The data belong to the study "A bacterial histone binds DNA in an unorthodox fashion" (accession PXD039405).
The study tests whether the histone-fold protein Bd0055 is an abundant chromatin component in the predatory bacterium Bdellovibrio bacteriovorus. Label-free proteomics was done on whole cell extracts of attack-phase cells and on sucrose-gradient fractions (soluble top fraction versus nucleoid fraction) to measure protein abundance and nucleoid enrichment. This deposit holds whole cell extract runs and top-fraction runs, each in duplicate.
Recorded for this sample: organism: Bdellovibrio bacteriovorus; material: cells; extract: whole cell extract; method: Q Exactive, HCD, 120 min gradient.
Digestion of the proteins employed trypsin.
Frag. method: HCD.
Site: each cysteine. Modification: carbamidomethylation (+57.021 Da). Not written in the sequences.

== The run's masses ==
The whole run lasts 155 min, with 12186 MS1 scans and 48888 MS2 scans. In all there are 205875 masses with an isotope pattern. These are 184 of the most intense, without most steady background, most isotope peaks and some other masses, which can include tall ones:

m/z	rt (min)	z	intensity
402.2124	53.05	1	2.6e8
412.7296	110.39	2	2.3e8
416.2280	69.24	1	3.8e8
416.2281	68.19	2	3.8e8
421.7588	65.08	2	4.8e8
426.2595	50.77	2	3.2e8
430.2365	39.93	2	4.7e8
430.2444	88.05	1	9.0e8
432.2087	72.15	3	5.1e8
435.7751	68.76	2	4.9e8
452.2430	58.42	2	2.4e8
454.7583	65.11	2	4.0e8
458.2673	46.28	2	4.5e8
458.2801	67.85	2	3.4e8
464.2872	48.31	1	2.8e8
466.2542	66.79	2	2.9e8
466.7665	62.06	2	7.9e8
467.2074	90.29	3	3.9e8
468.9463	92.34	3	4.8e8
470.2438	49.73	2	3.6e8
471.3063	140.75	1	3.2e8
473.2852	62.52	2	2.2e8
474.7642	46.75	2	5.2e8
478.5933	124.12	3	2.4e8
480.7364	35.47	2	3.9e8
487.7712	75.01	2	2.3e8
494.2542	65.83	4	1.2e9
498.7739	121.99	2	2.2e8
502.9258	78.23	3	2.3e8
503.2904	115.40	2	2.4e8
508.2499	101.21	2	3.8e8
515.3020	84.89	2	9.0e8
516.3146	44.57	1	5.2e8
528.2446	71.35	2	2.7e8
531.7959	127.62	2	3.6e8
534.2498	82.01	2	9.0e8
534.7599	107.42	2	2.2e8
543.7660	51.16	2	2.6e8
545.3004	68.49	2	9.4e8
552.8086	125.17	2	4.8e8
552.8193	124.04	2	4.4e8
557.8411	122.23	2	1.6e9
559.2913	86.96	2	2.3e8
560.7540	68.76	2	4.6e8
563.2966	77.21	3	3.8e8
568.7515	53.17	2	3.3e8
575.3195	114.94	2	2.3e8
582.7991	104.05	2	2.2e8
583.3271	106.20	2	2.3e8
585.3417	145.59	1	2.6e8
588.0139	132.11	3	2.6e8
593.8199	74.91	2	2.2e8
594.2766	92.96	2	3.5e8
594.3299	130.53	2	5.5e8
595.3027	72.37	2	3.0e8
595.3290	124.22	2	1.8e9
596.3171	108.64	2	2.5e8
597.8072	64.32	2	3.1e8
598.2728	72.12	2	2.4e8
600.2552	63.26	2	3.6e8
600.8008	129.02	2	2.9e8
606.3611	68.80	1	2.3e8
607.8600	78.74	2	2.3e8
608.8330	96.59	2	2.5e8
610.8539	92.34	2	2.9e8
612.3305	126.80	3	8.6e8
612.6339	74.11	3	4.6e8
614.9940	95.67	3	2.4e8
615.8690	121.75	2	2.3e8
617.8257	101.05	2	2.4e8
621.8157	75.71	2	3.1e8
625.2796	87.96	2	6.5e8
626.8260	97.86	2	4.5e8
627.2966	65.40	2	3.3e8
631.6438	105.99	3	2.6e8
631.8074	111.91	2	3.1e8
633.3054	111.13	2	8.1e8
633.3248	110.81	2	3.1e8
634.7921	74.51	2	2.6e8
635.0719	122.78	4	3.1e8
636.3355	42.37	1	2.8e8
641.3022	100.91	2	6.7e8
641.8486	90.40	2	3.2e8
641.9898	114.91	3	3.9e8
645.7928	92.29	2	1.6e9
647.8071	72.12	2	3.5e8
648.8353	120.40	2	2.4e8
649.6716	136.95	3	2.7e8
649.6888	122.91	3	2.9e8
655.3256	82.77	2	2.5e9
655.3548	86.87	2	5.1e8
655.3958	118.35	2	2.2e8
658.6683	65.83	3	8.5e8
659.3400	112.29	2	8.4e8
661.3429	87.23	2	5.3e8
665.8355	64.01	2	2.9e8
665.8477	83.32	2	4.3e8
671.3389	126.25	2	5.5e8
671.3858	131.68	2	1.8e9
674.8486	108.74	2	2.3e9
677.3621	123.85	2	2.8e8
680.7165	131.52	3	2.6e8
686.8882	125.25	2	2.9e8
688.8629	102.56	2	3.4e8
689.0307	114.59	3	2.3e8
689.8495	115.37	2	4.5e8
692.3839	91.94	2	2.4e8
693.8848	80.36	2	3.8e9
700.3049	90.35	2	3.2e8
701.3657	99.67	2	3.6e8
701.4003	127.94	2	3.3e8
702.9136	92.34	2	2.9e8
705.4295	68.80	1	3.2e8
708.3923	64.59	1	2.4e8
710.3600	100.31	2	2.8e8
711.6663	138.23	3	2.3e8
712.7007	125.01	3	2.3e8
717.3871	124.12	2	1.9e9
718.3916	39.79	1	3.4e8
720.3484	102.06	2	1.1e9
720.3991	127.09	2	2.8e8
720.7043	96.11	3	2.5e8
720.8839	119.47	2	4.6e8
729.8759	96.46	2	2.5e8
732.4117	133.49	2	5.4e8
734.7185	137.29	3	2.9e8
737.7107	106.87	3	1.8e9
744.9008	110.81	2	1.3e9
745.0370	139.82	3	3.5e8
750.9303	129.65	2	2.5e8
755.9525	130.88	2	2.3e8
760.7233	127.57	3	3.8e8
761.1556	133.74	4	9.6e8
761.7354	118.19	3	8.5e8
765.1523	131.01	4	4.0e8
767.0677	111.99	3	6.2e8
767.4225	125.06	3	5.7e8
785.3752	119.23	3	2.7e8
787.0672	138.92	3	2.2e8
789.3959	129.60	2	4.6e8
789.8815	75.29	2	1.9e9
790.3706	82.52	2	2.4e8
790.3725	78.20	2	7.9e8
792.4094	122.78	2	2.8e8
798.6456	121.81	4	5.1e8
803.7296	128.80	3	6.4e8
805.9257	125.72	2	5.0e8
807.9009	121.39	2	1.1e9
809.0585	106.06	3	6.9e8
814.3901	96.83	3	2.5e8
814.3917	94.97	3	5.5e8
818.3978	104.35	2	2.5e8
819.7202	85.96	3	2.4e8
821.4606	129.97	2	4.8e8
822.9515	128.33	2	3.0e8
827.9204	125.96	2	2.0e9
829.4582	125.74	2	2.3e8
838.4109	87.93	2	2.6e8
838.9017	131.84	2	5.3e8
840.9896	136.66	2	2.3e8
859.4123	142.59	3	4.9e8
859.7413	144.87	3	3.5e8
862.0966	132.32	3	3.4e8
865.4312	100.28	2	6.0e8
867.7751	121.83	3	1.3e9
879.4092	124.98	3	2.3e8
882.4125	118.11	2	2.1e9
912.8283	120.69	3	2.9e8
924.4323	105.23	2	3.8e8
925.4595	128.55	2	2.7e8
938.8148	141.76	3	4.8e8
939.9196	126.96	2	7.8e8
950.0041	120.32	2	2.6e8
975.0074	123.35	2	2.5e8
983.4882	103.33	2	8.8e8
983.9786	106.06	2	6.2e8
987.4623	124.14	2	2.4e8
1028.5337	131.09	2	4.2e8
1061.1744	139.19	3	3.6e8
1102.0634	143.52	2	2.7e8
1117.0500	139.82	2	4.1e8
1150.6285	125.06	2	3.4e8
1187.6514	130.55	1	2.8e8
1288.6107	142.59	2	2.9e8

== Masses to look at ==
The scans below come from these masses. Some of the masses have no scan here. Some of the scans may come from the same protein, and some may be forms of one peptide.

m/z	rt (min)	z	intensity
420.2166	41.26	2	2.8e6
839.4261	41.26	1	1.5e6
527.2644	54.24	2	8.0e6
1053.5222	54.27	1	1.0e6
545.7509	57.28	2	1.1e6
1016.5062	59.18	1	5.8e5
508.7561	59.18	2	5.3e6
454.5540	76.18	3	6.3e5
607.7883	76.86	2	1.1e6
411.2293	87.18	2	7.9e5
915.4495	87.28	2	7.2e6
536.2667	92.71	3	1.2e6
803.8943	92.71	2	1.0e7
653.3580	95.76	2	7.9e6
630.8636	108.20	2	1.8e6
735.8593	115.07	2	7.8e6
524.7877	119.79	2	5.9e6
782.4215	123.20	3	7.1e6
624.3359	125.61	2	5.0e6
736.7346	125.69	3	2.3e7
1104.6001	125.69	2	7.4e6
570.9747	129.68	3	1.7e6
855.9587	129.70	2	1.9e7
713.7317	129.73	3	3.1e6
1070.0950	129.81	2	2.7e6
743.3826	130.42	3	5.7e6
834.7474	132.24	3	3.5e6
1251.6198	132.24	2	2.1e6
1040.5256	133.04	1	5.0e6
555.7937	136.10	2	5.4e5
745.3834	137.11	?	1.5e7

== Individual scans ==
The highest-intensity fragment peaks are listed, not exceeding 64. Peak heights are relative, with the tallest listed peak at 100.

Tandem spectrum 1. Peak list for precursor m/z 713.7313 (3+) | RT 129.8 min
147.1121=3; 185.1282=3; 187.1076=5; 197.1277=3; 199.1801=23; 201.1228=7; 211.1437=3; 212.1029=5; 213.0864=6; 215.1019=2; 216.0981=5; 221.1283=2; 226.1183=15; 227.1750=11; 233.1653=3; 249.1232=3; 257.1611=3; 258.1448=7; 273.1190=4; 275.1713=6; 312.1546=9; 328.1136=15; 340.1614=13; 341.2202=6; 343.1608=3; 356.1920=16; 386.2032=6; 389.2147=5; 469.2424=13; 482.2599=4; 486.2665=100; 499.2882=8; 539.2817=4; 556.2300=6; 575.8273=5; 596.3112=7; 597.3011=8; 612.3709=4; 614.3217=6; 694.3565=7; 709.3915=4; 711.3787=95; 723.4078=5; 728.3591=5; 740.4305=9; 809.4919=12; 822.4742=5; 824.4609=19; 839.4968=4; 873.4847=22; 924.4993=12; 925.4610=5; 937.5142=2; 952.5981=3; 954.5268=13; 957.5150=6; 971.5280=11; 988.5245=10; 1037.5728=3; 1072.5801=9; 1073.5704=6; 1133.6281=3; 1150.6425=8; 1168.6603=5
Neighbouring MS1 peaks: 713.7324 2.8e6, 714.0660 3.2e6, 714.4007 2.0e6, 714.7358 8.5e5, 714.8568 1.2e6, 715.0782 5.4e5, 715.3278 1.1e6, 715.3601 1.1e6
Identified fragments: 147.1121 y1 +K | 275.1713 y2 +Q | 389.2147 y3 +N | 486.2665 y4 +P | 614.3217 y5 +Q | 711.3787 y6 +P | 356.1920 y6++ | 824.4609 y7 +L | 971.5280 y8 +F | 1072.5801 y9 +T | 227.1750 b2 +II | 341.2202 b3 +N | 499.2882 b5 +TG | 612.3709 b6 +L | 740.4305 b7 +Q | 839.4968 b8 +V | 954.5268 b9 +D | 1168.6603 b11 +LT | 257.1611 y2-H2O | 258.1448 y2-NH3 | 469.2424 y4-NH3 | 597.3011 y5-NH3 | 694.3565 y6-NH3 | 482.2599 b5-NH3 | 723.4078 b7-NH3 | 822.4742 b8-NH3 | 1150.6425 b11-H2O | 199.1801 a2 | 187.1076 internal VD-CO | 211.1437 internal LP | 212.1029 internal PN | 215.1019 internal VD | 216.0981 internal NT | 221.1283 internal TF-CO | 226.1183 internal PQ | 249.1232 internal TF | 273.1190 internal NTG | 340.1614 internal QPN | 343.1608 internal QVD | 386.2032 internal INTG
Top candidate: IINTGLQVDLTFLPQPNQK
Match probability: 0.99
From: Uncharacterized protein (Bd3604, Q6MHE5)

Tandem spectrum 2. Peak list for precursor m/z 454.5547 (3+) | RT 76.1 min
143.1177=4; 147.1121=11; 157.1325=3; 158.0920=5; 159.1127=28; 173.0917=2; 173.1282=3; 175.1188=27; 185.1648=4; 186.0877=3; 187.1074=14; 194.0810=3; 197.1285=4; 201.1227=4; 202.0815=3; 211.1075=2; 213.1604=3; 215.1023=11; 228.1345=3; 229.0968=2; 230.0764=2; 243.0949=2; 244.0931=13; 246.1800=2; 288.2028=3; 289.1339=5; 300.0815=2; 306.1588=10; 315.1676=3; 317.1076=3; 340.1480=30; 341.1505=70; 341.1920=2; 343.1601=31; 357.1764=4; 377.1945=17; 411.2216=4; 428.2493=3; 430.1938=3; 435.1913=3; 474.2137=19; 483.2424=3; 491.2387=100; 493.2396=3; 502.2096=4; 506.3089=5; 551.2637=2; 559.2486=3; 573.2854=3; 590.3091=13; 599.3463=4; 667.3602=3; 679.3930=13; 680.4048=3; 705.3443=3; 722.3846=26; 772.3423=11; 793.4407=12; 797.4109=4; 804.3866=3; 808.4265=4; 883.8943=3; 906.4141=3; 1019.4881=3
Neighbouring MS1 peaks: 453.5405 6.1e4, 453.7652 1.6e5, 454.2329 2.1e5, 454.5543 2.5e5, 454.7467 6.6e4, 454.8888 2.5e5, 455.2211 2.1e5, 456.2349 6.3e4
Identified fragments: 175.1188 y1 +R | 306.1588 y2 +M | 377.1945 y3 +A | 491.2387 y4 +N | 590.3091 y5 +V | 705.3443 y6 +D | 906.4141 y8 +SN | 1019.4881 y9 +L | 215.1023 b2 +VD | 343.1601 b3 +Q | 772.3423 b7 | 158.0920 y1-NH3 | 289.1339 y2-NH3 | 474.2137 y4-NH3 | 573.2854 y5-NH3 | 187.1074 a2 | 315.1676 a3 | 173.1282 internal LS-CO | 186.0877 internal NA | 201.1227 internal LS | 202.0815 internal SN | 230.0764 internal ND | 244.0931 internal DQ | 317.1076 internal SND | 357.1764 internal DQL | 430.1938 internal LSND
Top candidate: VDQLSNDVNAMR
Match probability: 0.99
From: Major outer membrane lipoprotein Lpp (lpp, P69778, Escherichia coli)

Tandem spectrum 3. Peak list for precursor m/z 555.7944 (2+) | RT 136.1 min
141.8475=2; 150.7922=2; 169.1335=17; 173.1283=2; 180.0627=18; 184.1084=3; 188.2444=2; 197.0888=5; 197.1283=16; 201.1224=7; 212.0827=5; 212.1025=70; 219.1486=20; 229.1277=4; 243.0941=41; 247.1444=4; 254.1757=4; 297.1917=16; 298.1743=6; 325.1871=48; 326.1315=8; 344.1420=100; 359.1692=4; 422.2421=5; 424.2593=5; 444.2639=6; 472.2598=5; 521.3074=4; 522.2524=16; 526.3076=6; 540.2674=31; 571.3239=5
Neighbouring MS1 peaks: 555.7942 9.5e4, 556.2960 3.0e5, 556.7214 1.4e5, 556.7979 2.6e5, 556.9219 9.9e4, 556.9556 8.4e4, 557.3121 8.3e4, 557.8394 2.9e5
Identified fragments: nothing assigned
Top candidate: unidentified

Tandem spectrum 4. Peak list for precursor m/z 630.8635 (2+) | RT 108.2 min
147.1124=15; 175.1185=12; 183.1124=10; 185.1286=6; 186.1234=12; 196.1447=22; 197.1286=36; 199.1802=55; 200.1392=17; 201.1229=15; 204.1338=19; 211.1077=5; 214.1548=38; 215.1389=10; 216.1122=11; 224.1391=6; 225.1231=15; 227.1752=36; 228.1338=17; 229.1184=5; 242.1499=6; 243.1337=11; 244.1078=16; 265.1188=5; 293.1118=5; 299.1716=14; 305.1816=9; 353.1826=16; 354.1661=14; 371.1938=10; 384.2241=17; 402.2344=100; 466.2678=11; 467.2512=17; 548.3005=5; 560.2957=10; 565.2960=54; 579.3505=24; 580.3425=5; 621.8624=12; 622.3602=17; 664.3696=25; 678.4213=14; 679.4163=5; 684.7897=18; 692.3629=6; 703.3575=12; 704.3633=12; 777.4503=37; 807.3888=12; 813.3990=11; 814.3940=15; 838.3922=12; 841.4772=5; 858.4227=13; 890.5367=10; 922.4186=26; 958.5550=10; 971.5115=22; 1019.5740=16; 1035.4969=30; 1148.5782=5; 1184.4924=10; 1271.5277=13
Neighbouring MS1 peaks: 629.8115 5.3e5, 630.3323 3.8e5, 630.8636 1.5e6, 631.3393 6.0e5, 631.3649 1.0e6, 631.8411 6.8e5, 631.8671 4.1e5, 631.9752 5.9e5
Identified fragments: 147.1124 y1 +K | 204.1338 y2 +G | 305.1816 y3 +T | 402.2344 y4 +P | 565.2960 y5 +Y | 664.3696 y6 +V | 777.4503 y7 +L | 890.5367 y8 +I | 1019.5740 y9 +E | 242.1499 b2 +QI | 371.1938 b3 +E | 186.1234 y2-H2O | 384.2241 y4-H2O | 224.1391 b2-H2O | 225.1231 b2-NH3 | 353.1826 b3-H2O | 354.1661 b3-NH3 | 466.2678 b4-H2O | 467.2512 b4-NH3 | 579.3505 b5-H2O | 678.4213 b6-H2O | 841.4772 b7-H2O | 214.1548 a2 | 621.8624 precursor-H2O++ | 199.1802 internal IL-CO | 215.1389 internal IE-CO | 227.1752 internal IL | 243.1337 internal IE | 622.3602 precursor-H2O++ M+1
Top candidate: QIEILVYPTGK
Match probability: 0.99
From: Amino acid ABC transporter, periplasmic (Bd1987, Q6MLM0)

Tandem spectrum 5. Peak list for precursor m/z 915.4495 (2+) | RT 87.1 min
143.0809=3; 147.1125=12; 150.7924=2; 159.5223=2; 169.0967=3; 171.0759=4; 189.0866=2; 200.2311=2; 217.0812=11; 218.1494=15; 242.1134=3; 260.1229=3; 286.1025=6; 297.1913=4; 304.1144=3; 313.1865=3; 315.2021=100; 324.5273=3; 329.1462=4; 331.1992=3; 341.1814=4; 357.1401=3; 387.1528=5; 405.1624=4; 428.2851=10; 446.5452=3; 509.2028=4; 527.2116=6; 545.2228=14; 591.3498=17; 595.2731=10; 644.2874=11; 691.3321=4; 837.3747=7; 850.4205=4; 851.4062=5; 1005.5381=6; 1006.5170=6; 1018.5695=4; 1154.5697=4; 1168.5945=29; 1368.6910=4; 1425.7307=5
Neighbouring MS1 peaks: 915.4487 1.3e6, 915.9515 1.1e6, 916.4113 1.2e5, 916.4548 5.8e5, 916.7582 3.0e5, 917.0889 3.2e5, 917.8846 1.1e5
Identified fragments: 147.1125 y1 +K | 218.1494 y2 +A | 315.2021 y3 +P | 428.2851 y4 +I | 591.3498 y5 +Y | 1005.5381 y9 | 1168.5945 y10 +Y | 1425.7307 y13 +GTV | 189.0866 b2 +ST | 304.1144 b3 +D | 405.1624 b4 +T | 297.1913 y3-H2O | 171.0759 b2-H2O | 286.1025 b3-H2O | 387.1528 b4-H2O | 545.2228 b6-H2O | 644.2874 b7-H2O | 169.0967 internal PA | 217.0812 internal TD | 242.1134 internal TGT-H2O | 260.1229 internal TGT
Top candidate: STDTGTVYNNSVYIPAK
Match probability: 0.99
From: Uncharacterized protein (Bd3604, Q6MHE5)

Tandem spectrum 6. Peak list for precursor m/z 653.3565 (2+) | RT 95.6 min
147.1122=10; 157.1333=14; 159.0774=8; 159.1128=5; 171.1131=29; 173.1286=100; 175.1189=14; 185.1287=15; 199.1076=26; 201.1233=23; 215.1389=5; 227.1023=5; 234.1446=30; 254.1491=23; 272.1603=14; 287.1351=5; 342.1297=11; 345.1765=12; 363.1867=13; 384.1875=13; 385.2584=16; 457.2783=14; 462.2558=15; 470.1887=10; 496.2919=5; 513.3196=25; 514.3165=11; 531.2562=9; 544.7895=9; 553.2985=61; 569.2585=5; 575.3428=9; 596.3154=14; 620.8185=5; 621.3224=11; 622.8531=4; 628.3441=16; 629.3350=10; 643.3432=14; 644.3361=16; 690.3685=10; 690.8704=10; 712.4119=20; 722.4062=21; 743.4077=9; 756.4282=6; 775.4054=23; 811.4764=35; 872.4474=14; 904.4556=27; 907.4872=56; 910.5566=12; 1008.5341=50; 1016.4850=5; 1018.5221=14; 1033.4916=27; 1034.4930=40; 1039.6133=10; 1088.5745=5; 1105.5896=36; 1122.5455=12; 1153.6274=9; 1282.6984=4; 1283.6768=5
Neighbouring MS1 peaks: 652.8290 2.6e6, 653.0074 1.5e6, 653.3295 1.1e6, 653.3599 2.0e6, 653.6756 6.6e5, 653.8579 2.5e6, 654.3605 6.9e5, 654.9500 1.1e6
Identified fragments: 147.1122 y1 +K | 234.1446 y2 +S | 363.1867 y3 +E | 462.2558 y4 +V | 575.3428 y5 +L | 722.4062 y6 +F | 907.4872 y8 +GQ | 1008.5341 y9 +T | 1105.5896 y10 +P | 553.2985 y10++ | 201.1233 b2 +SI | 345.1765 y3-H2O | 544.7895 y10-NH3++ | 173.1286 a2 | 171.1131 internal PT-CO | 199.1076 internal PT | 287.1351 internal TGQ | 384.1875 internal PTGQ | 531.2562 internal PTGQF | 644.3361 internal PTGQFL
Top candidate: SIPTGQFLVESK
Match probability: 0.99
From: Uncharacterized protein (Bd3604, Q6MHE5)
Likely co-fragmented peptide: ASIEEFDQPLR/2 at m/z 652.83, with 159.0774 b2 | 175.1189 y1 | 272.1603 b3 | 385.2584 y3 | 628.3441 y5 | 775.4054 y6 | 904.4556 y7 | 1033.4916 y8

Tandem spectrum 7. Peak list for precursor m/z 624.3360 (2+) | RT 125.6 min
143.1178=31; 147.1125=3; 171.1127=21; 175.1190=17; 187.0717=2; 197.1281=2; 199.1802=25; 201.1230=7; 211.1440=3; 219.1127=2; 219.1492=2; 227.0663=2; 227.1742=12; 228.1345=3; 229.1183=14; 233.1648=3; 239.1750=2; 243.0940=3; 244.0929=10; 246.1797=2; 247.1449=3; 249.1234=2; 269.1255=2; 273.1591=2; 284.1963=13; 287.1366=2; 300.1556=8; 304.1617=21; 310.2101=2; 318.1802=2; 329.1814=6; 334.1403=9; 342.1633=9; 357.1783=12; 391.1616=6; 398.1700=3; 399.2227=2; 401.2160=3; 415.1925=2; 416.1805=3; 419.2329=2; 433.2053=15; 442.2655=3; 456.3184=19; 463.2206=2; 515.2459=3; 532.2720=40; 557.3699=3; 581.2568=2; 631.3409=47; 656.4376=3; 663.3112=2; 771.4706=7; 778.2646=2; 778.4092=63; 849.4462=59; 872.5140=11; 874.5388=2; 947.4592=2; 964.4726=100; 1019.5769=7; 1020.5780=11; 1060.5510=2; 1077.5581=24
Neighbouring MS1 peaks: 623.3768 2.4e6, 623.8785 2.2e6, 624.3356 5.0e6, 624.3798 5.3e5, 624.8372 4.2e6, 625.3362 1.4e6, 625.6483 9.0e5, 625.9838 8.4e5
Identified fragments: 175.1190 y1 +R | 304.1617 y2 +E | 433.2053 y3 +E | 532.2720 y4 +V | 631.3409 y5 +V | 778.4092 y6 +F | 849.4462 y7 +A | 964.4726 y8 +D | 1077.5581 y9 +I | 171.1127 b2 +GL | 284.1963 b3 +I | 399.2227 b4 +D | 287.1366 y2-NH3 | 415.1925 y3-H2O | 416.1805 y3-NH3 | 515.2459 y4-NH3 | 143.1178 a2 | 187.0717 internal DA | 199.1802 internal LI-CO | 201.1230 internal ID-CO | 219.1127 internal AF | 219.1492 internal FV-CO | 227.1742 internal LI | 229.1183 internal ID | 247.1449 internal FV | 300.1556 internal IDA | 318.1802 internal AFV | 334.1403 internal DAF
Top candidate: GLIDAFVVEER
Match probability: 0.99
From: Amino acid ABC transporter, periplasmic (Bd1987, Q6MLM0)

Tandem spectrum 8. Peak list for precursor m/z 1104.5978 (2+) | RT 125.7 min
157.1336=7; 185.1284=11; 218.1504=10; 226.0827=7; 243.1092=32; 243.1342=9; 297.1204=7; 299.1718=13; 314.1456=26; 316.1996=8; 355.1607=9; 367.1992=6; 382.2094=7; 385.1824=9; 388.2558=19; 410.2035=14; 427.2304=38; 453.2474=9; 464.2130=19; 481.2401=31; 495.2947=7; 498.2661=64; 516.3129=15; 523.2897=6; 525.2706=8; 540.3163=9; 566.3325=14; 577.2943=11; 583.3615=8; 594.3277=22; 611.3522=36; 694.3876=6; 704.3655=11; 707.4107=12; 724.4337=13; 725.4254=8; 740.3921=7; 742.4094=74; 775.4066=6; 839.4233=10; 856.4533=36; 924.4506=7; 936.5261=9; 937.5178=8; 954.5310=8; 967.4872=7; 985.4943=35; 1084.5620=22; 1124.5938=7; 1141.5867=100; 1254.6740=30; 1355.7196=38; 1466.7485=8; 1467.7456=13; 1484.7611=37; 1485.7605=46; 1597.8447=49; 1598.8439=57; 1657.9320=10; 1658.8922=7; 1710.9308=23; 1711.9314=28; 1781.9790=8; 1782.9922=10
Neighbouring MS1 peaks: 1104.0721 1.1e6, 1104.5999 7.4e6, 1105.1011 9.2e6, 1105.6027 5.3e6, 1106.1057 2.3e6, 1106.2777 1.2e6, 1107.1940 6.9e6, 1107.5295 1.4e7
Identified fragments: 218.1504 y2 +AK | 388.2558 y4 +GL | 516.3129 y5 +Q | 742.4094 y7 +PE | 856.4533 y8 +N | 985.4943 y9 +E | 1084.5620 y10 +V | 1141.5867 y11 +G | 1254.6740 y12 +L | 1355.7196 y13 +T | 1484.7611 y14 +E | 1597.8447 y15 +I | 1710.9308 y16 +I | 1781.9790 y17 +A | 185.1284 b2 +AL | 299.1718 b3 +N | 427.2304 b4 +Q | 498.2661 b5 +A | 611.3522 b6 +I | 724.4337 b7 +I | 954.5310 b9 +ET | 839.4233 y8-NH3 | 967.4872 y9-H2O | 1466.7485 y14-H2O | 1467.7456 y14-NH3 | 410.2035 b4-NH3 | 481.2401 b5-NH3 | 594.3277 b6-NH3 | 707.4107 b7-NH3 | 157.1336 a2 | 243.1092 internal NQ | 243.1342 internal IE | 314.1456 internal NQA | 355.1607 internal PEQ | 525.2706 internal PEQGL | 1485.7605 y14 M+1 | 1598.8439 y15 M+1 | 1711.9314 y16 M+1 | 1782.9922 y17 M+1
Top candidate: ALNQAIIETLGVENPEQGLAK
Match probability: 0.99
From: Uncharacterized protein (Bd3604, Q6MHE5)

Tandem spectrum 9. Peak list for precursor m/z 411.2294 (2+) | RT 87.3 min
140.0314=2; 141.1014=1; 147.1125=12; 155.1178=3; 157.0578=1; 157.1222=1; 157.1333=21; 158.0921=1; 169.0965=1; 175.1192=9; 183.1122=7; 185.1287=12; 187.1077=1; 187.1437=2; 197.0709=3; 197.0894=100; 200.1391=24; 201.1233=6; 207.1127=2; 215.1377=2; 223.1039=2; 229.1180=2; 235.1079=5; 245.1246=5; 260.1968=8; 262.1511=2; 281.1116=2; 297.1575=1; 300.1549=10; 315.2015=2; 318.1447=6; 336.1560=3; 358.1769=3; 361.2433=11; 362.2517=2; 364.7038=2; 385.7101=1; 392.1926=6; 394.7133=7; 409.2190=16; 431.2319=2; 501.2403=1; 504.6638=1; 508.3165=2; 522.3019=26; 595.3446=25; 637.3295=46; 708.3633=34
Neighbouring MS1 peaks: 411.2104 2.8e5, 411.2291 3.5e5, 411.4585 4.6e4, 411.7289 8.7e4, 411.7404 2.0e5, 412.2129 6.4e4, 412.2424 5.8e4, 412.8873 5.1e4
Identified fragments: 175.1192 y1 +R | 262.1511 y2 +S | 409.2190 y3 +F | 522.3019 y4 +I | 637.3295 y5 +D | 708.3633 y6 +A | 185.1287 b2 +LA | 300.1549 b3 +D | 158.0921 y1-NH3 | 245.1246 y2-NH3 | 392.1926 y3-NH3 | 157.1333 a2 | 201.1233 internal DI-CO | 207.1127 internal FS-CO | 229.1180 internal DI | 235.1079 internal FS
Top candidate: LADIFSR
Match probability: 0.99
From: Amino acid ABC transporter, periplasmic (Bd1987, Q6MLM0)

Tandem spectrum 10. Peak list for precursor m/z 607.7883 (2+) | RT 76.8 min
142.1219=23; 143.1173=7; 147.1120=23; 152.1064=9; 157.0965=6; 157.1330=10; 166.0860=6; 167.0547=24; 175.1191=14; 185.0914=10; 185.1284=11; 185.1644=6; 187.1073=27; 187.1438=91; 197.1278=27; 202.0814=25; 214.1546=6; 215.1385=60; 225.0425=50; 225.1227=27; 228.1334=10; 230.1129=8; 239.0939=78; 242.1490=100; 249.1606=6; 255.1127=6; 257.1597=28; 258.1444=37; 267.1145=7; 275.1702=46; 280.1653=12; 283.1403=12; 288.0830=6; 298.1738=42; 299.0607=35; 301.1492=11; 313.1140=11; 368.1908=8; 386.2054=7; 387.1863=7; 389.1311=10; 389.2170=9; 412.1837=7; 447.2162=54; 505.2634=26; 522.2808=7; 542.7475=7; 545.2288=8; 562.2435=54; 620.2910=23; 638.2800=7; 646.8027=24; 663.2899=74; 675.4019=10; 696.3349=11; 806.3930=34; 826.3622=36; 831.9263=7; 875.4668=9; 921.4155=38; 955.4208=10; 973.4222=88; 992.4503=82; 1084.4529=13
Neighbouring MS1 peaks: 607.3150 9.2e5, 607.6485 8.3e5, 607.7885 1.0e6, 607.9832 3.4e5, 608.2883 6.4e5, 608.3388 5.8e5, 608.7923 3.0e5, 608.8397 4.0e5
Identified fragments: 147.1120 y1 +K | 275.1702 y2 +Q | 447.2162 y4 +GD | 562.2435 y5 +N(+0.98) | 663.2899 y6 +T | 826.3622 y7 +Y | 973.4222 y8 +F | 242.1490 b2 +IQ | 389.2170 b3 +F | 257.1597 y2-H2O | 258.1444 y2-NH3 | 1084.4529 y9-NH3 | 225.1227 b2-NH3 | 214.1546 a2 | 288.0830 internal N(+0.98)GD | 389.1311 internal TN(+0.98)GD | 412.1837 internal FYT
Top candidate: IQFYTN(+0.98)GDQK
Match probability: 0.99
From: Uncharacterized protein (Bd3604, Q6MHE5)

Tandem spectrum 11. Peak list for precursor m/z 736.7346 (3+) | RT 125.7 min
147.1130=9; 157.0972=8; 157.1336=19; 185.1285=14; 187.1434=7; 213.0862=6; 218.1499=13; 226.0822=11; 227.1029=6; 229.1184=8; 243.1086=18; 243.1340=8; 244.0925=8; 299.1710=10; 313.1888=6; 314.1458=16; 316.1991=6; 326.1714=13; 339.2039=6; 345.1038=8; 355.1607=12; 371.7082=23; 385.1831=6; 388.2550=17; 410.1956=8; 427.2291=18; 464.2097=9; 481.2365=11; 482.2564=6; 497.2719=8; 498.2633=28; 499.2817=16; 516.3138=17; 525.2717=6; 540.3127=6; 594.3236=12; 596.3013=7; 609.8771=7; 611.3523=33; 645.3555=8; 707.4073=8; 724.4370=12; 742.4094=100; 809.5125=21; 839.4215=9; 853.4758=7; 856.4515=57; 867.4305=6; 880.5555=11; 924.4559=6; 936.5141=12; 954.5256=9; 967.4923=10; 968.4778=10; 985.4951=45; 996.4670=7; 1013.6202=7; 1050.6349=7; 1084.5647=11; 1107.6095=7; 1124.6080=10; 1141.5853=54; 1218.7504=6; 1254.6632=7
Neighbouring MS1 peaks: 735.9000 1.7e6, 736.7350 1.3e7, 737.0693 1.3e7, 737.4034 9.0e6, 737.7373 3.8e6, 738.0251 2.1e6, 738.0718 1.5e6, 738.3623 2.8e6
Same neutral mass as scan 8, at another charge and at about the same time. Recurring here: that scan's y4, y5, y7, y8, y9, y10, y11 and y12.
Identified fragments: 147.1130 y1 +K | 218.1499 y2 +A | 388.2550 y4 +GL | 516.3138 y5 +Q | 645.3555 y6 +E | 742.4094 y7 +P | 371.7082 y7++ | 856.4515 y8 +N | 985.4951 y9 +E | 1084.5647 y10 +V | 1141.5853 y11 +G | 1254.6632 y12 +L | 185.1285 b2 +AL | 299.1710 b3 +N | 427.2291 b4 +Q | 498.2633 b5 +A | 611.3523 b6 +I | 724.4370 b7 +I | 853.4758 b8 +E | 954.5256 b9 +T | 839.4215 y8-NH3 | 967.4923 y9-H2O | 481.2365 b5-NH3 | 594.3236 b6-NH3 | 707.4073 b7-NH3 | 936.5141 b9-H2O | 1107.6095 b11-NH3 | 157.1336 a2 | 157.0972 internal GV | 226.0822 internal EN-H2O | 227.1029 internal PE | 229.1184 internal VE | 243.1086 internal NQ | 243.1340 internal IE | 244.0925 internal EN | 313.1888 internal QAI | 314.1458 internal NQA | 355.1607 internal PEQ | 596.3013 internal PEQGLA
Top candidate: ALNQAIIETLGVENPEQGLAK
Match probability: 0.99
From: Uncharacterized protein (Bd3604, Q6MHE5)

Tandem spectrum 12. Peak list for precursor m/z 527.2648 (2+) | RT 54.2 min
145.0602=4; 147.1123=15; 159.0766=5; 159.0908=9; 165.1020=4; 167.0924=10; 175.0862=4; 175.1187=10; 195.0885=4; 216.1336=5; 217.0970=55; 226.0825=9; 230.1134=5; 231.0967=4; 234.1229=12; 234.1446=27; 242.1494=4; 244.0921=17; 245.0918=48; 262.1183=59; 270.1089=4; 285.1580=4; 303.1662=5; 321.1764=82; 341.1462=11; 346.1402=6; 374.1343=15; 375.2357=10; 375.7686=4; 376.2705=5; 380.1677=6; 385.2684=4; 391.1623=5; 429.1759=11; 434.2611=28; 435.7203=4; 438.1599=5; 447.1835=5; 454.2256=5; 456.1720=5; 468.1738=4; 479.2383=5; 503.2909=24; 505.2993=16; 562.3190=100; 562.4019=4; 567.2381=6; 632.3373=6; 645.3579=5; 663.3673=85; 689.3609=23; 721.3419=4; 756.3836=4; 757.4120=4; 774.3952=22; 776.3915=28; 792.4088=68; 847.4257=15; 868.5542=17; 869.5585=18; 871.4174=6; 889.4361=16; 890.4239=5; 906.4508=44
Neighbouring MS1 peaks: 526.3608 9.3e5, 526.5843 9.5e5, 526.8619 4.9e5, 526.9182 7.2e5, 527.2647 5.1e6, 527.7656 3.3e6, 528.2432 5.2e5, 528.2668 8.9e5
Identified fragments: 147.1123 y1 +K | 234.1446 y2 +S | 321.1764 y3 +S | 434.2611 y4 +L | 505.2993 y5 +A | 562.3190 y6 +G | 663.3673 y7 +T | 792.4088 y8 +E | 906.4508 y9 +N | 262.1183 b2 +FN | 391.1623 b3 +E | 216.1336 y2-H2O | 303.1662 y3-H2O | 645.3579 y7-H2O | 774.3952 y8-H2O | 245.0918 b2-NH3 | 374.1343 b3-NH3 | 234.1229 a2 | 159.0766 internal TG | 226.0825 internal NE-H2O | 230.1134 internal TGA | 231.0967 internal ET | 242.1494 internal GAL | 244.0921 internal NE
Top candidate: FNETGALSSK
Match probability: 0.99
From: Uncharacterized protein (Bd3604, Q6MHE5)

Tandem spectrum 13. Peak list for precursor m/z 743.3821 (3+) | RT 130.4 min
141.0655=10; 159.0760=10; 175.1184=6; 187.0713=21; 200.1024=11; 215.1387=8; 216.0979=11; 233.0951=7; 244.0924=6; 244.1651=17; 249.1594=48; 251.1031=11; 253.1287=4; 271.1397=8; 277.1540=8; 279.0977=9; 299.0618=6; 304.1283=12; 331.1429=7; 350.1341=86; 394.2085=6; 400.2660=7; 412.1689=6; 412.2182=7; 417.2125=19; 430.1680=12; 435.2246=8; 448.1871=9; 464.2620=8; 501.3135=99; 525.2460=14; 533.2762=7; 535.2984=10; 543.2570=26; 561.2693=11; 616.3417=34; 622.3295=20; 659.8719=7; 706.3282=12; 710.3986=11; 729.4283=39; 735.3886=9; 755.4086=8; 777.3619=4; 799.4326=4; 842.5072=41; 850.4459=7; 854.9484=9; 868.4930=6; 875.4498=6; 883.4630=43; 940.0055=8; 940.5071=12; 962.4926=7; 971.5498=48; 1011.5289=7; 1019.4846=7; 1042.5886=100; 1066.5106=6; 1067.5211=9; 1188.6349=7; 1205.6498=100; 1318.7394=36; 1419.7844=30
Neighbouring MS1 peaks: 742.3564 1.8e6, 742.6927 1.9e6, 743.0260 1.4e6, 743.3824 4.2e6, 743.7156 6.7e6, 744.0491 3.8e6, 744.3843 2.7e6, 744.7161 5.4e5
Identified fragments: 244.1651 y2 +PK | 400.2660 y3 +R | 501.3135 y4 +T | 616.3417 y5 +D | 729.4283 y6 +L | 842.5072 y7 +I | 971.5498 y8 +E | 1042.5886 y9 +A | 1205.6498 y10 +Y | 1318.7394 y11 +L | 659.8719 y11++ | 1419.7844 y12 +T | 710.3986 y12++ | 854.9484 y15++ +GTM | 883.4630 y16++ +G | 940.0055 y17++ +I | 187.0713 b2 +AD | 350.1341 b3 +Y | 1188.6349 y10-NH3 | 159.0760 a2 | 215.1387 internal TL | 216.0979 internal GGT | 233.0951 internal TM | 249.1594 internal YI-CO | 251.1031 internal DY-CO | 277.1540 internal YI | 279.0977 internal DY | 940.5071 y17++ M+1
Top candidate: ADYIGGTMTLYAEILDTRPK
Match probability: 0.99
From: Uncharacterized protein (Bd3604, Q6MHE5)

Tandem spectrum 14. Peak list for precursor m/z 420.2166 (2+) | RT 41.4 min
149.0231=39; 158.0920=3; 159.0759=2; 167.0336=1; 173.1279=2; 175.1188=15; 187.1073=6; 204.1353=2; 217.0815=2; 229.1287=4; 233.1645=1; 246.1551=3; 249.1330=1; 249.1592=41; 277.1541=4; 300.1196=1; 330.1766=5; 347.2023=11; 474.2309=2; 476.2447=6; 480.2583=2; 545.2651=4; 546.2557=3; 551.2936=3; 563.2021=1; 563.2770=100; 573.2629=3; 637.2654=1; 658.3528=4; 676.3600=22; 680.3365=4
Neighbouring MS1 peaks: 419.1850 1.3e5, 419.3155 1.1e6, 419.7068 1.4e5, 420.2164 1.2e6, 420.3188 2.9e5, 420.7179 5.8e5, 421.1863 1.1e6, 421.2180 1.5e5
Identified fragments: 175.1188 y1 +R | 246.1551 y2 +A | 347.2023 y3 +T | 476.2447 y4 +E | 563.2770 y5 +S | 676.3600 y6 +L | 277.1541 b2 +YL | 158.0920 y1-NH3 | 229.1287 y2-NH3 | 330.1766 y3-NH3 | 545.2651 y5-H2O | 546.2557 y5-NH3 | 658.3528 y6-H2O | 249.1592 a2 | 217.0815 internal SE
Top candidate: YLSETAR
Match probability: 0.99
From: Uncharacterized protein (Bd3604, Q6MHE5)

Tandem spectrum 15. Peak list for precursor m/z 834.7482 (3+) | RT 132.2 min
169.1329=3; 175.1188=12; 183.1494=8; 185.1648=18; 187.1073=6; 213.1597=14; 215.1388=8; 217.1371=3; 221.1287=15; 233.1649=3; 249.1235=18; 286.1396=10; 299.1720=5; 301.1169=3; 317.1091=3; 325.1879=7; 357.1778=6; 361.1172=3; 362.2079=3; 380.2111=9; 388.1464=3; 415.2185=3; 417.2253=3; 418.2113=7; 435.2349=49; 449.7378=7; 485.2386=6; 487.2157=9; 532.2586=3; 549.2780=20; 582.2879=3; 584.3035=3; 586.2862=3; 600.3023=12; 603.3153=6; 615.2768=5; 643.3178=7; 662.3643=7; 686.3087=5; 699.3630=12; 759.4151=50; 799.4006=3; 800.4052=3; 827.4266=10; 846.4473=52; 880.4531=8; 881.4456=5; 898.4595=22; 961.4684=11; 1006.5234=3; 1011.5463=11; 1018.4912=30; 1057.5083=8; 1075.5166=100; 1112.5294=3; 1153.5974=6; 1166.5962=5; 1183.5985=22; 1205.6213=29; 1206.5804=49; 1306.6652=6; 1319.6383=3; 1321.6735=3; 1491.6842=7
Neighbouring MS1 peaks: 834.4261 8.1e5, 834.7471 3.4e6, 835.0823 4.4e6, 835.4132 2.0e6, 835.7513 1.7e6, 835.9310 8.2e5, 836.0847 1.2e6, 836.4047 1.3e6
Identified fragments: 175.1188 y1 +R | 435.2349 y3 +PY | 549.2780 y4 +N | 662.3643 y5 +L | 759.4151 y6 +P | 380.2111 y6++ | 846.4473 y7 +S | 961.4684 y8 +D | 1018.4912 y9 +G | 1075.5166 y10 +G | 1319.6383 y12 +LM | 1491.6842 y14 +GD | 213.1597 b2 +IV | 415.2185 b4 +SD | 600.3023 b6 +GQ | 699.3630 b7 +V | 827.4266 b8 +Q | 898.4595 b9 +A | 1011.5463 b10 +L | 1183.5985 b12 +GD | 417.2253 y3-H2O | 418.2113 y3-NH3 | 1057.5083 y10-H2O | 582.2879 b6-H2O | 880.4531 b9-H2O | 185.1648 a2 | 187.1073 internal VS | 286.1396 internal LGD | 299.1720 internal VQA | 301.1169 internal DGQ | 317.1091 internal GGDS | 325.1879 internal PLN | 357.1778 internal ALGD | 361.1172 internal MGGD | 388.1464 internal SDGQ
Top candidate: IVSDGQVQALGDLMGGDSPLNPYR
Match probability: 0.99
From: Uncharacterized protein (Bd3604, Q6MHE5)

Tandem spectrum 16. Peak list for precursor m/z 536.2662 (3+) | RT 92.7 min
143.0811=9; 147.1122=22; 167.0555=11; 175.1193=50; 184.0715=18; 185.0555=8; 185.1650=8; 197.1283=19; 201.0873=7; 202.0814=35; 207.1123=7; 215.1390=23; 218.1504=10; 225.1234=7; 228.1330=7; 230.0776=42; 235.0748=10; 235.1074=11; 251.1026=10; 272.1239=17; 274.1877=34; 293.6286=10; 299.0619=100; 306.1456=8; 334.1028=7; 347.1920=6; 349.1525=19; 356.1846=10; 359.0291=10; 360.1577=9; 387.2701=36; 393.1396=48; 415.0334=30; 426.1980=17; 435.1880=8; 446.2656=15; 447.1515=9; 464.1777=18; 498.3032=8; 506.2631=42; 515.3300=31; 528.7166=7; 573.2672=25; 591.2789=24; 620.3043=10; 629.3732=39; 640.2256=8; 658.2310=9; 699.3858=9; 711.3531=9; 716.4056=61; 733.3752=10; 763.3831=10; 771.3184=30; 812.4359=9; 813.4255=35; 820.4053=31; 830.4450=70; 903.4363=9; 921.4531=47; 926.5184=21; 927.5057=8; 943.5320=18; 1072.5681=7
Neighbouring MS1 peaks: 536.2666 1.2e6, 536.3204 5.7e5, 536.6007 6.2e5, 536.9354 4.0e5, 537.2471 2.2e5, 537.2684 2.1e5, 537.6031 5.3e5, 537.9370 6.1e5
Identified fragments: 175.1193 y1 +R | 274.1877 y2 +V | 387.2701 y3 +L | 515.3300 y4 +Q | 629.3732 y5 +N | 716.4056 y6 +S | 830.4450 y7 +N | 943.5320 y8 +L | 1072.5681 y9 +E | 230.0776 b2 +ND | 393.1396 b3 +Y | 464.1777 b4 +A | 498.3032 y4-NH3 | 699.3858 y6-NH3 | 812.4359 y7-H2O | 813.4255 y7-NH3 | 447.1515 b4-NH3 | 202.0814 a2 | 143.0811 internal AA | 201.0873 internal AE | 207.1123 internal YA-CO | 228.1330 internal LN | 235.1074 internal YA | 272.1239 internal AAE | 306.1456 internal YAA | 435.1880 internal YAAE
Top candidate: NDYAAELNSNQLVR
Match probability: 0.99
From: Uncharacterized protein (Bd3604, Q6MHE5)

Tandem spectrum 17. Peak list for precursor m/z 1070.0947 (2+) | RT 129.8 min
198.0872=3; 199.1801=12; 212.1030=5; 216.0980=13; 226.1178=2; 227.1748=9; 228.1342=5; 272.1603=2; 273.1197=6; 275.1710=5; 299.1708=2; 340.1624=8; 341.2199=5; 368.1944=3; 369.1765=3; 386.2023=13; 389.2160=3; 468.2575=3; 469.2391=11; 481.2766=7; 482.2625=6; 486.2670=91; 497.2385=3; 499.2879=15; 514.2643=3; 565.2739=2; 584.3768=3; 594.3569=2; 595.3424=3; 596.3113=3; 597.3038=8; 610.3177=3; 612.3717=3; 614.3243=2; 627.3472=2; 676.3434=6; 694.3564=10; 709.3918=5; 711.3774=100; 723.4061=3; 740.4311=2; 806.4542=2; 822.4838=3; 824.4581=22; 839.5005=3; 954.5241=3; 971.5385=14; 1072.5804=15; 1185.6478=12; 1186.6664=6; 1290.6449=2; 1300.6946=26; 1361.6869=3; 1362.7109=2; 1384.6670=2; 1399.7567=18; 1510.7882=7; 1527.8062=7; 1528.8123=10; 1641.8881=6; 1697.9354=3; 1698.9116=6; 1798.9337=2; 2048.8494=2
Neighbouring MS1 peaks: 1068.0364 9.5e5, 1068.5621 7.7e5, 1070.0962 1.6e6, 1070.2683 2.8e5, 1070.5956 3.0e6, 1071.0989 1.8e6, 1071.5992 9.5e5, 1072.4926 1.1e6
Same neutral mass as scan 1, at another charge and at about the same time. Recurring here: that scan's y2, y3, y4, y5, y6, y7, y8 and y9.
Identified fragments: 275.1710 y2 +QK | 389.2160 y3 +N | 486.2670 y4 +P | 614.3243 y5 +Q | 711.3774 y6 +P | 824.4581 y7 +L | 971.5385 y8 +F | 1072.5804 y9 +T | 1185.6478 y10 +L | 1300.6946 y11 +D | 1399.7567 y12 +V | 1527.8062 y13 +Q | 1697.9354 y15 +GL | 227.1748 b2 +II | 341.2199 b3 +N | 499.2879 b5 +TG | 612.3717 b6 +L | 740.4311 b7 +Q | 839.5005 b8 +V | 954.5241 b9 +D | 468.2575 y4-H2O | 469.2391 y4-NH3 | 597.3038 y5-NH3 | 694.3564 y6-NH3 | 1510.7882 y13-NH3 | 481.2766 b5-H2O | 482.2625 b5-NH3 | 594.3569 b6-H2O | 595.3424 b6-NH3 | 723.4061 b7-NH3 | 822.4838 b8-NH3 | 199.1801 a2 | 584.3768 a6 | 198.0872 internal NT-H2O | 212.1030 internal PN | 216.0980 internal NT | 226.1178 internal PQ | 228.1342 internal IN | 272.1603 internal TGL | 273.1197 internal NTG | 299.1708 internal GLQ | 340.1624 internal QPN | 386.2023 internal INTG | 565.2739 internal PQPNQ | 1528.8123 y13 M+1
Top candidate: IINTGLQVDLTFLPQPNQK
Match probability: 0.99
From: Uncharacterized protein (Bd3604, Q6MHE5)

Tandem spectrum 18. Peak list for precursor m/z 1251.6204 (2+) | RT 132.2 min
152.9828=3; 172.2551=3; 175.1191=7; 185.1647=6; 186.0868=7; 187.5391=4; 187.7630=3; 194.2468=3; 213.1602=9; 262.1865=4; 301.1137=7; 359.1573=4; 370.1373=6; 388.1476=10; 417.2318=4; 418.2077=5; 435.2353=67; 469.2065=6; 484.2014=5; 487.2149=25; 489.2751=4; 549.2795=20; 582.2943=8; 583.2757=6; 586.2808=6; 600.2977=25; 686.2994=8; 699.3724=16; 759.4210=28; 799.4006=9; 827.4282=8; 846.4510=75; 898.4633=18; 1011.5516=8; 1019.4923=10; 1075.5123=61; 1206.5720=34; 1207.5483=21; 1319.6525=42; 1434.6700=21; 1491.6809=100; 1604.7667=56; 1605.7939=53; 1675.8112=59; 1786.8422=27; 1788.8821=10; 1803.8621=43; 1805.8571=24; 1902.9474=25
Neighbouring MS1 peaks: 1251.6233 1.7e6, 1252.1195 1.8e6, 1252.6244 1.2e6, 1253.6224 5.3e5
Same neutral mass as scan 15, at another charge and at about the same time. Shared peaks include that scan's y1, y3, y4, y6, y7, y10, y12 and y14.
Identified fragments: 175.1191 y1 +R | 435.2353 y3 +PY | 549.2795 y4 +N | 759.4210 y6 +PL | 846.4510 y7 +S | 1075.5123 y10 +GGD | 1206.5720 y11 +M | 1319.6525 y12 +L | 1434.6700 y13 +D | 1491.6809 y14 +G | 1604.7667 y15 +L | 1675.8112 y16 +A | 1803.8621 y17 +Q | 1902.9474 y18 +V | 213.1602 b2 +IV | 600.2977 b6 | 699.3724 b7 +V | 827.4282 b8 +Q | 898.4633 b9 +A | 1011.5516 b10 +L | 418.2077 y3-NH3 | 1786.8422 y17-NH3 | 582.2943 b6-H2O | 583.2757 b6-NH3 | 185.1647 a2 | 186.0868 internal GQ | 301.1137 internal DGQ | 359.1573 internal VSDG | 388.1476 internal SDGQ
Top candidate: IVSDGQVQALGDLMGGDSPLNPYR
Match probability: 0.99
From: Uncharacterized protein (Bd3604, Q6MHE5)

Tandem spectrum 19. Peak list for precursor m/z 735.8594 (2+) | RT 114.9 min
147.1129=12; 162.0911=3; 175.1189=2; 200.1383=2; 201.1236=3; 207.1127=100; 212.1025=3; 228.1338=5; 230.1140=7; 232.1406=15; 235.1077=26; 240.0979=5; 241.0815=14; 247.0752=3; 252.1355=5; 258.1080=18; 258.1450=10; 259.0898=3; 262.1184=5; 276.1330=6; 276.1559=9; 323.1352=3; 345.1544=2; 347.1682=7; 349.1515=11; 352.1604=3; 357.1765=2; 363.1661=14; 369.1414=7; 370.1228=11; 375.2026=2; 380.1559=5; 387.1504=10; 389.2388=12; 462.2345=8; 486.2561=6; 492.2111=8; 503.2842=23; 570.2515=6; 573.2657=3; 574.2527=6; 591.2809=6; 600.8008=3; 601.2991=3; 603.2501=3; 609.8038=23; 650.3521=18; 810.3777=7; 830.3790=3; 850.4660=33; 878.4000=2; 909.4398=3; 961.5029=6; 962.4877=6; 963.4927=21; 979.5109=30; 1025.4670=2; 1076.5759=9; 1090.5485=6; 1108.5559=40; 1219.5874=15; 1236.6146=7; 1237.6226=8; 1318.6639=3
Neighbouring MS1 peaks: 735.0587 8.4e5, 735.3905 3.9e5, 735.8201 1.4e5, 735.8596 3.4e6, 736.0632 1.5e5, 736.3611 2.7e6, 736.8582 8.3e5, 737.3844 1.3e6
Identified fragments: 147.1129 y1 +K | 276.1559 y2 +E | 389.2388 y3 +L | 503.2842 y4 +N | 650.3521 y5 +F | 850.4660 y7 +IS | 979.5109 y8 +E | 1108.5559 y9 +E | 1236.6146 y10 +Q | 235.1077 b2 +SF | 363.1661 b3 +Q | 492.2111 b4 +E | 258.1450 y2-H2O | 486.2561 y4-NH3 | 961.5029 y8-H2O | 962.4877 y8-NH3 | 1090.5485 y9-H2O | 1219.5874 y10-NH3 | 609.8038 y10-H2O++ | 345.1544 b3-H2O | 207.1127 a2 | 200.1383 internal NL-CO | 201.1236 internal IS | 228.1338 internal NL | 230.1140 internal QE-CO | 240.0979 internal QE-H2O | 258.1080 internal QE | 262.1184 internal FN | 276.1330 internal FQ | 349.1515 internal SFN | 357.1765 internal NLE | 369.1414 internal QEE-H2O | 375.2026 internal FNL | 387.1504 internal QEE | 462.2345 internal ISFN | 1237.6226 y10 M+1
Top candidate: SFQEEISFNLEK
Match probability: 0.99
From: Uncharacterized protein (Bd3604, Q6MHE5)

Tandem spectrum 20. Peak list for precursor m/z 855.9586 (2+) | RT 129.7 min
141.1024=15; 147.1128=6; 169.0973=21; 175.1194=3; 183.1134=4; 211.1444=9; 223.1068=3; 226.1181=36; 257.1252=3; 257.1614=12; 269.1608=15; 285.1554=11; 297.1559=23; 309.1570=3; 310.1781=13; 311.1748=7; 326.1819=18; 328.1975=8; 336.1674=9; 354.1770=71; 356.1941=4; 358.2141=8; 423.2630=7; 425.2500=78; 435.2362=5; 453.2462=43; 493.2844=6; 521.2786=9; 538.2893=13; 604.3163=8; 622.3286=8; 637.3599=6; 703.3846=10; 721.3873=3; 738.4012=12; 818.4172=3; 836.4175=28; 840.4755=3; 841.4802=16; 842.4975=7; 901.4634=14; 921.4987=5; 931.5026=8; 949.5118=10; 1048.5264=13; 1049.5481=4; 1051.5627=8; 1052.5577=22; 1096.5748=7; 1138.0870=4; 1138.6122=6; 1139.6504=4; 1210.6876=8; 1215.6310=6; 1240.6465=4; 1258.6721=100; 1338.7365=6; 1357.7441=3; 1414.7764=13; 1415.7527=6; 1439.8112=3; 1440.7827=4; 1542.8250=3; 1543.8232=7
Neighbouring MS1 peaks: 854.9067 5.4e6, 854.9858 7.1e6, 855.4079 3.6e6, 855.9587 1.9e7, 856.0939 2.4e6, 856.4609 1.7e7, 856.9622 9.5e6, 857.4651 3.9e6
Identified fragments: 147.1128 y1 +K | 310.1781 y2 +Y | 423.2630 y3 +L | 538.2893 y4 +D | 637.3599 y5 +V | 738.4012 y6 +T | 901.4634 y7 +Y | 1048.5264 y8 +F | 1258.6721 y10 +PL | 1357.7441 y11 +V | 1414.7764 y12 +G | 1542.8250 y14 +GA | 169.0973 b2 +PA | 226.1181 b3 +G | 297.1559 b4 +A | 354.1770 b5 +G | 453.2462 b6 +V | 721.3873 y6-NH3 | 1240.6465 y10-H2O | 336.1674 b5-H2O | 435.2362 b6-H2O | 141.1024 a2 | 269.1608 a4 | 326.1819 a5 | 425.2500 a6 | 211.1444 internal PL | 257.1252 internal AGAG | 285.1554 internal GAGV | 358.2141 internal PLF | 521.2786 internal PLFY | 622.3286 internal PLFYT
Top candidate: PAGAGVPLFYTVDLYK
Match probability: 0.99
From: Uncharacterized protein (Bd3604, Q6MHE5)

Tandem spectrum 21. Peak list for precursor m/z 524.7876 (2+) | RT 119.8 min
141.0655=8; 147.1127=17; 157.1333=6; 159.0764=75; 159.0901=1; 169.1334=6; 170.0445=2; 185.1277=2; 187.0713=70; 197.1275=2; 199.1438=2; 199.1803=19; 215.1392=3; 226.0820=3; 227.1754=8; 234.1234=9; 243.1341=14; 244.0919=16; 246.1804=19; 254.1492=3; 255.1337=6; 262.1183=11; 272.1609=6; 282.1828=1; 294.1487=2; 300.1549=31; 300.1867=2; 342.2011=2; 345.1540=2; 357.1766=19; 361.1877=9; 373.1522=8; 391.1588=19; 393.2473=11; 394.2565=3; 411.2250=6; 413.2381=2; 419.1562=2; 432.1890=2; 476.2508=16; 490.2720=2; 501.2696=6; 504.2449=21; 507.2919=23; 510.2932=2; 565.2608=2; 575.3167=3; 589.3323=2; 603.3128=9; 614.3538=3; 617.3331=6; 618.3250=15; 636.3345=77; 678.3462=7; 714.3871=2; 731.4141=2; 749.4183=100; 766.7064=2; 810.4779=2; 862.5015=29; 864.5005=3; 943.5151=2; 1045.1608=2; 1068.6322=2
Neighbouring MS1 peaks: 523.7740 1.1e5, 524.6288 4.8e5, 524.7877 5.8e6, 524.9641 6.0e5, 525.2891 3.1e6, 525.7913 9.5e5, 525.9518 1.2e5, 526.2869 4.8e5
Identified fragments: 147.1127 y1 +K | 246.1804 y2 +V | 393.2473 y3 +F | 507.2919 y4 +N | 254.1492 y4++ | 636.3345 y5 +E | 749.4183 y6 +L | 862.5015 y7 +L | 187.0713 b2 +DA | 300.1549 b3 +L | 413.2381 b4 +L | 618.3250 y5-H2O | 731.4141 y6-H2O | 159.0764 a2 | 272.1609 a3 | 157.1333 internal AL-CO | 185.1277 internal AL | 199.1803 internal LL-CO | 215.1392 internal LE-CO | 226.0820 internal EN-H2O | 227.1754 internal LL | 234.1234 internal NF-CO | 243.1341 internal LE | 244.0919 internal EN | 262.1183 internal NF | 357.1766 internal LEN | 361.1877 internal NFV | 373.1522 internal ENF-H2O | 391.1588 internal ENF | 504.2449 internal LENF
Top candidate: DALLENFVK
Match probability: 0.99
From: Uncharacterized protein (Bd3604, Q6MHE5)

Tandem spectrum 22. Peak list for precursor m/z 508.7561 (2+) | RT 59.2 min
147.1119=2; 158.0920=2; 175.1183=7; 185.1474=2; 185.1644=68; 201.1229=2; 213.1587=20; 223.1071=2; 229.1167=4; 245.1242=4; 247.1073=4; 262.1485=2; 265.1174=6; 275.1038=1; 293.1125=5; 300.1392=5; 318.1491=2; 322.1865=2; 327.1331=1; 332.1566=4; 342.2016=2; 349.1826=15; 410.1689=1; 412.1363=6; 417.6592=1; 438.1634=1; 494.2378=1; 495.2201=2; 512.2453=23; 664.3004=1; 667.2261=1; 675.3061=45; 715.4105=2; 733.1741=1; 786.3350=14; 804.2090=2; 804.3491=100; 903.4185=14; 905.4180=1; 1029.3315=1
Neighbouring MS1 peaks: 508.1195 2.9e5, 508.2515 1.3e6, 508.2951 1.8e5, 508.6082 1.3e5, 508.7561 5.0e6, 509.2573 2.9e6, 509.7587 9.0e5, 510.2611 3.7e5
Identified fragments: 175.1183 y1 +R | 262.1485 y2 +S | 349.1826 y3 +S | 512.2453 y4 +Y | 675.3061 y5 +Y | 804.3491 y6 +E | 903.4185 y7 +V | 213.1587 b2 +LV | 342.2016 b3 +E | 158.0920 y1-NH3 | 245.1242 y2-NH3 | 332.1566 y3-NH3 | 494.2378 y4-H2O | 495.2201 y4-NH3 | 786.3350 y6-H2O | 185.1644 a2 | 201.1229 internal VE-CO | 229.1167 internal VE | 265.1174 internal EY-CO | 275.1038 internal EY-H2O | 293.1125 internal EY | 327.1331 internal YY
Top candidate: LVEYYSSR
Match probability: 0.99
From: Uncharacterized protein (Bd3604, Q6MHE5)

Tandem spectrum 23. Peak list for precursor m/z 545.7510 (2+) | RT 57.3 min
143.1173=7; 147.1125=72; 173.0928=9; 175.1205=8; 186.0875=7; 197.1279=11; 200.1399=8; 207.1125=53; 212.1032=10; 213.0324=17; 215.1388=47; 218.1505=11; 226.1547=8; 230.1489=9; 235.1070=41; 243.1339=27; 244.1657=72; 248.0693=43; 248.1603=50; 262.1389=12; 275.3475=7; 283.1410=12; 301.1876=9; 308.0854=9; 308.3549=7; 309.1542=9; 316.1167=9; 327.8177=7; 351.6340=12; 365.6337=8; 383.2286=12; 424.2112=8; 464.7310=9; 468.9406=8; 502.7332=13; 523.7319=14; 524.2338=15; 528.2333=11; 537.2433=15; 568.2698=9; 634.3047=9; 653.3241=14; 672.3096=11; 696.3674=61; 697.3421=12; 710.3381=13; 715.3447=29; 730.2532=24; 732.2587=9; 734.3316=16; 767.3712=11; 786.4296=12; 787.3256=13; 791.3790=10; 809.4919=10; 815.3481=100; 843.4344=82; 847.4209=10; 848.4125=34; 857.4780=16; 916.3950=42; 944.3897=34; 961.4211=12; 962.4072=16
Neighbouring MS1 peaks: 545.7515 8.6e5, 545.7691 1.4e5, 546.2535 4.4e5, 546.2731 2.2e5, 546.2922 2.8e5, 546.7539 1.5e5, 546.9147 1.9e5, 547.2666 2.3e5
Identified fragments: nothing assigned
Top candidate: no reliable match

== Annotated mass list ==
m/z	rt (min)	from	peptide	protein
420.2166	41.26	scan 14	YLSETAR	Uncharacterized protein (Q6MHE5)
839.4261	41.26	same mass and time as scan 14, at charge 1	YLSETAR	Uncharacterized protein (Q6MHE5)
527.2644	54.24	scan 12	FNETGALSSK	Uncharacterized protein (Q6MHE5)
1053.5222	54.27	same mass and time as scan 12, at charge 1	FNETGALSSK	Uncharacterized protein (Q6MHE5)
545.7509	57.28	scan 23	unassigned	-
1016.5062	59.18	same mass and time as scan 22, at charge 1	LVEYYSSR	Uncharacterized protein (Q6MHE5)
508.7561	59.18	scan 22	LVEYYSSR	Uncharacterized protein (Q6MHE5)
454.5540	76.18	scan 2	VDQLSNDVNAMR	lpp
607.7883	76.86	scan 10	IQFYTN(+0.98)GDQK	Uncharacterized protein (Q6MHE5)
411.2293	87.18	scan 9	LADIFSR	Amino acid ABC transporter, periplasmic (Q6MLM0)
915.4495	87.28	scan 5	STDTGTVYNNSVYIPAK	Uncharacterized protein (Q6MHE5)
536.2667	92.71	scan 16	NDYAAELNSNQLVR	Uncharacterized protein (Q6MHE5)
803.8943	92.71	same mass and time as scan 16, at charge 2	NDYAAELNSNQLVR	Uncharacterized protein (Q6MHE5)
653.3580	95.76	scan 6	SIPTGQFLVESK	Uncharacterized protein (Q6MHE5)
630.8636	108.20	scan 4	QIEILVYPTGK	Amino acid ABC transporter, periplasmic (Q6MLM0)
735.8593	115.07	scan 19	SFQEEISFNLEK	Uncharacterized protein (Q6MHE5)
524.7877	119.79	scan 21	DALLENFVK	Uncharacterized protein (Q6MHE5)
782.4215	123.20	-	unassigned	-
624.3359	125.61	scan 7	GLIDAFVVEER	Amino acid ABC transporter, periplasmic (Q6MLM0)
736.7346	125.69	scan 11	ALNQAIIETLGVENPEQGLAK	Uncharacterized protein (Q6MHE5)
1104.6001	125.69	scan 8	ALNQAIIETLGVENPEQGLAK	Uncharacterized protein (Q6MHE5)
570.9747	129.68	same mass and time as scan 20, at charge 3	PAGAGVPLFYTVDLYK	Uncharacterized protein (Q6MHE5)
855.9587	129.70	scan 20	PAGAGVPLFYTVDLYK	Uncharacterized protein (Q6MHE5)
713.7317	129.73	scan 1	IINTGLQVDLTFLPQPNQK	Uncharacterized protein (Q6MHE5)
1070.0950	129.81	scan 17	IINTGLQVDLTFLPQPNQK	Uncharacterized protein (Q6MHE5)
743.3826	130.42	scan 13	ADYIGGTMTLYAEILDTRPK	Uncharacterized protein (Q6MHE5)
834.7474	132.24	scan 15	IVSDGQVQALGDLMGGDSPLNPYR	Uncharacterized protein (Q6MHE5)
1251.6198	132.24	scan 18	IVSDGQVQALGDLMGGDSPLNPYR	Uncharacterized protein (Q6MHE5)
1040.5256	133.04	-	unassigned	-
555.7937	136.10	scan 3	unassigned	-
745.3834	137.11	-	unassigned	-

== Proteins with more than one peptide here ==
- Scans 1, 5, 6, 8, 10, 11, 12, 13, 14, 15, 16, 17, 18, 19, 20, 21 and 22: 14 peptides of Uncharacterized protein (Bd3604, Q6MHE5). These scans cover residues 34-57, 62-78, 80-100, 108-116, 123-165, 172-188, 192-211, 253-268, 310-321, 323-334 and 353-360 of its 402 residues.
- Scans 4, 7 and 9: 3 peptides of Amino acid ABC transporter, periplasmic (Bd1987, Q6MLM0). These scans cover residues 55-65, 158-168 and 208-214 of its 237 residues.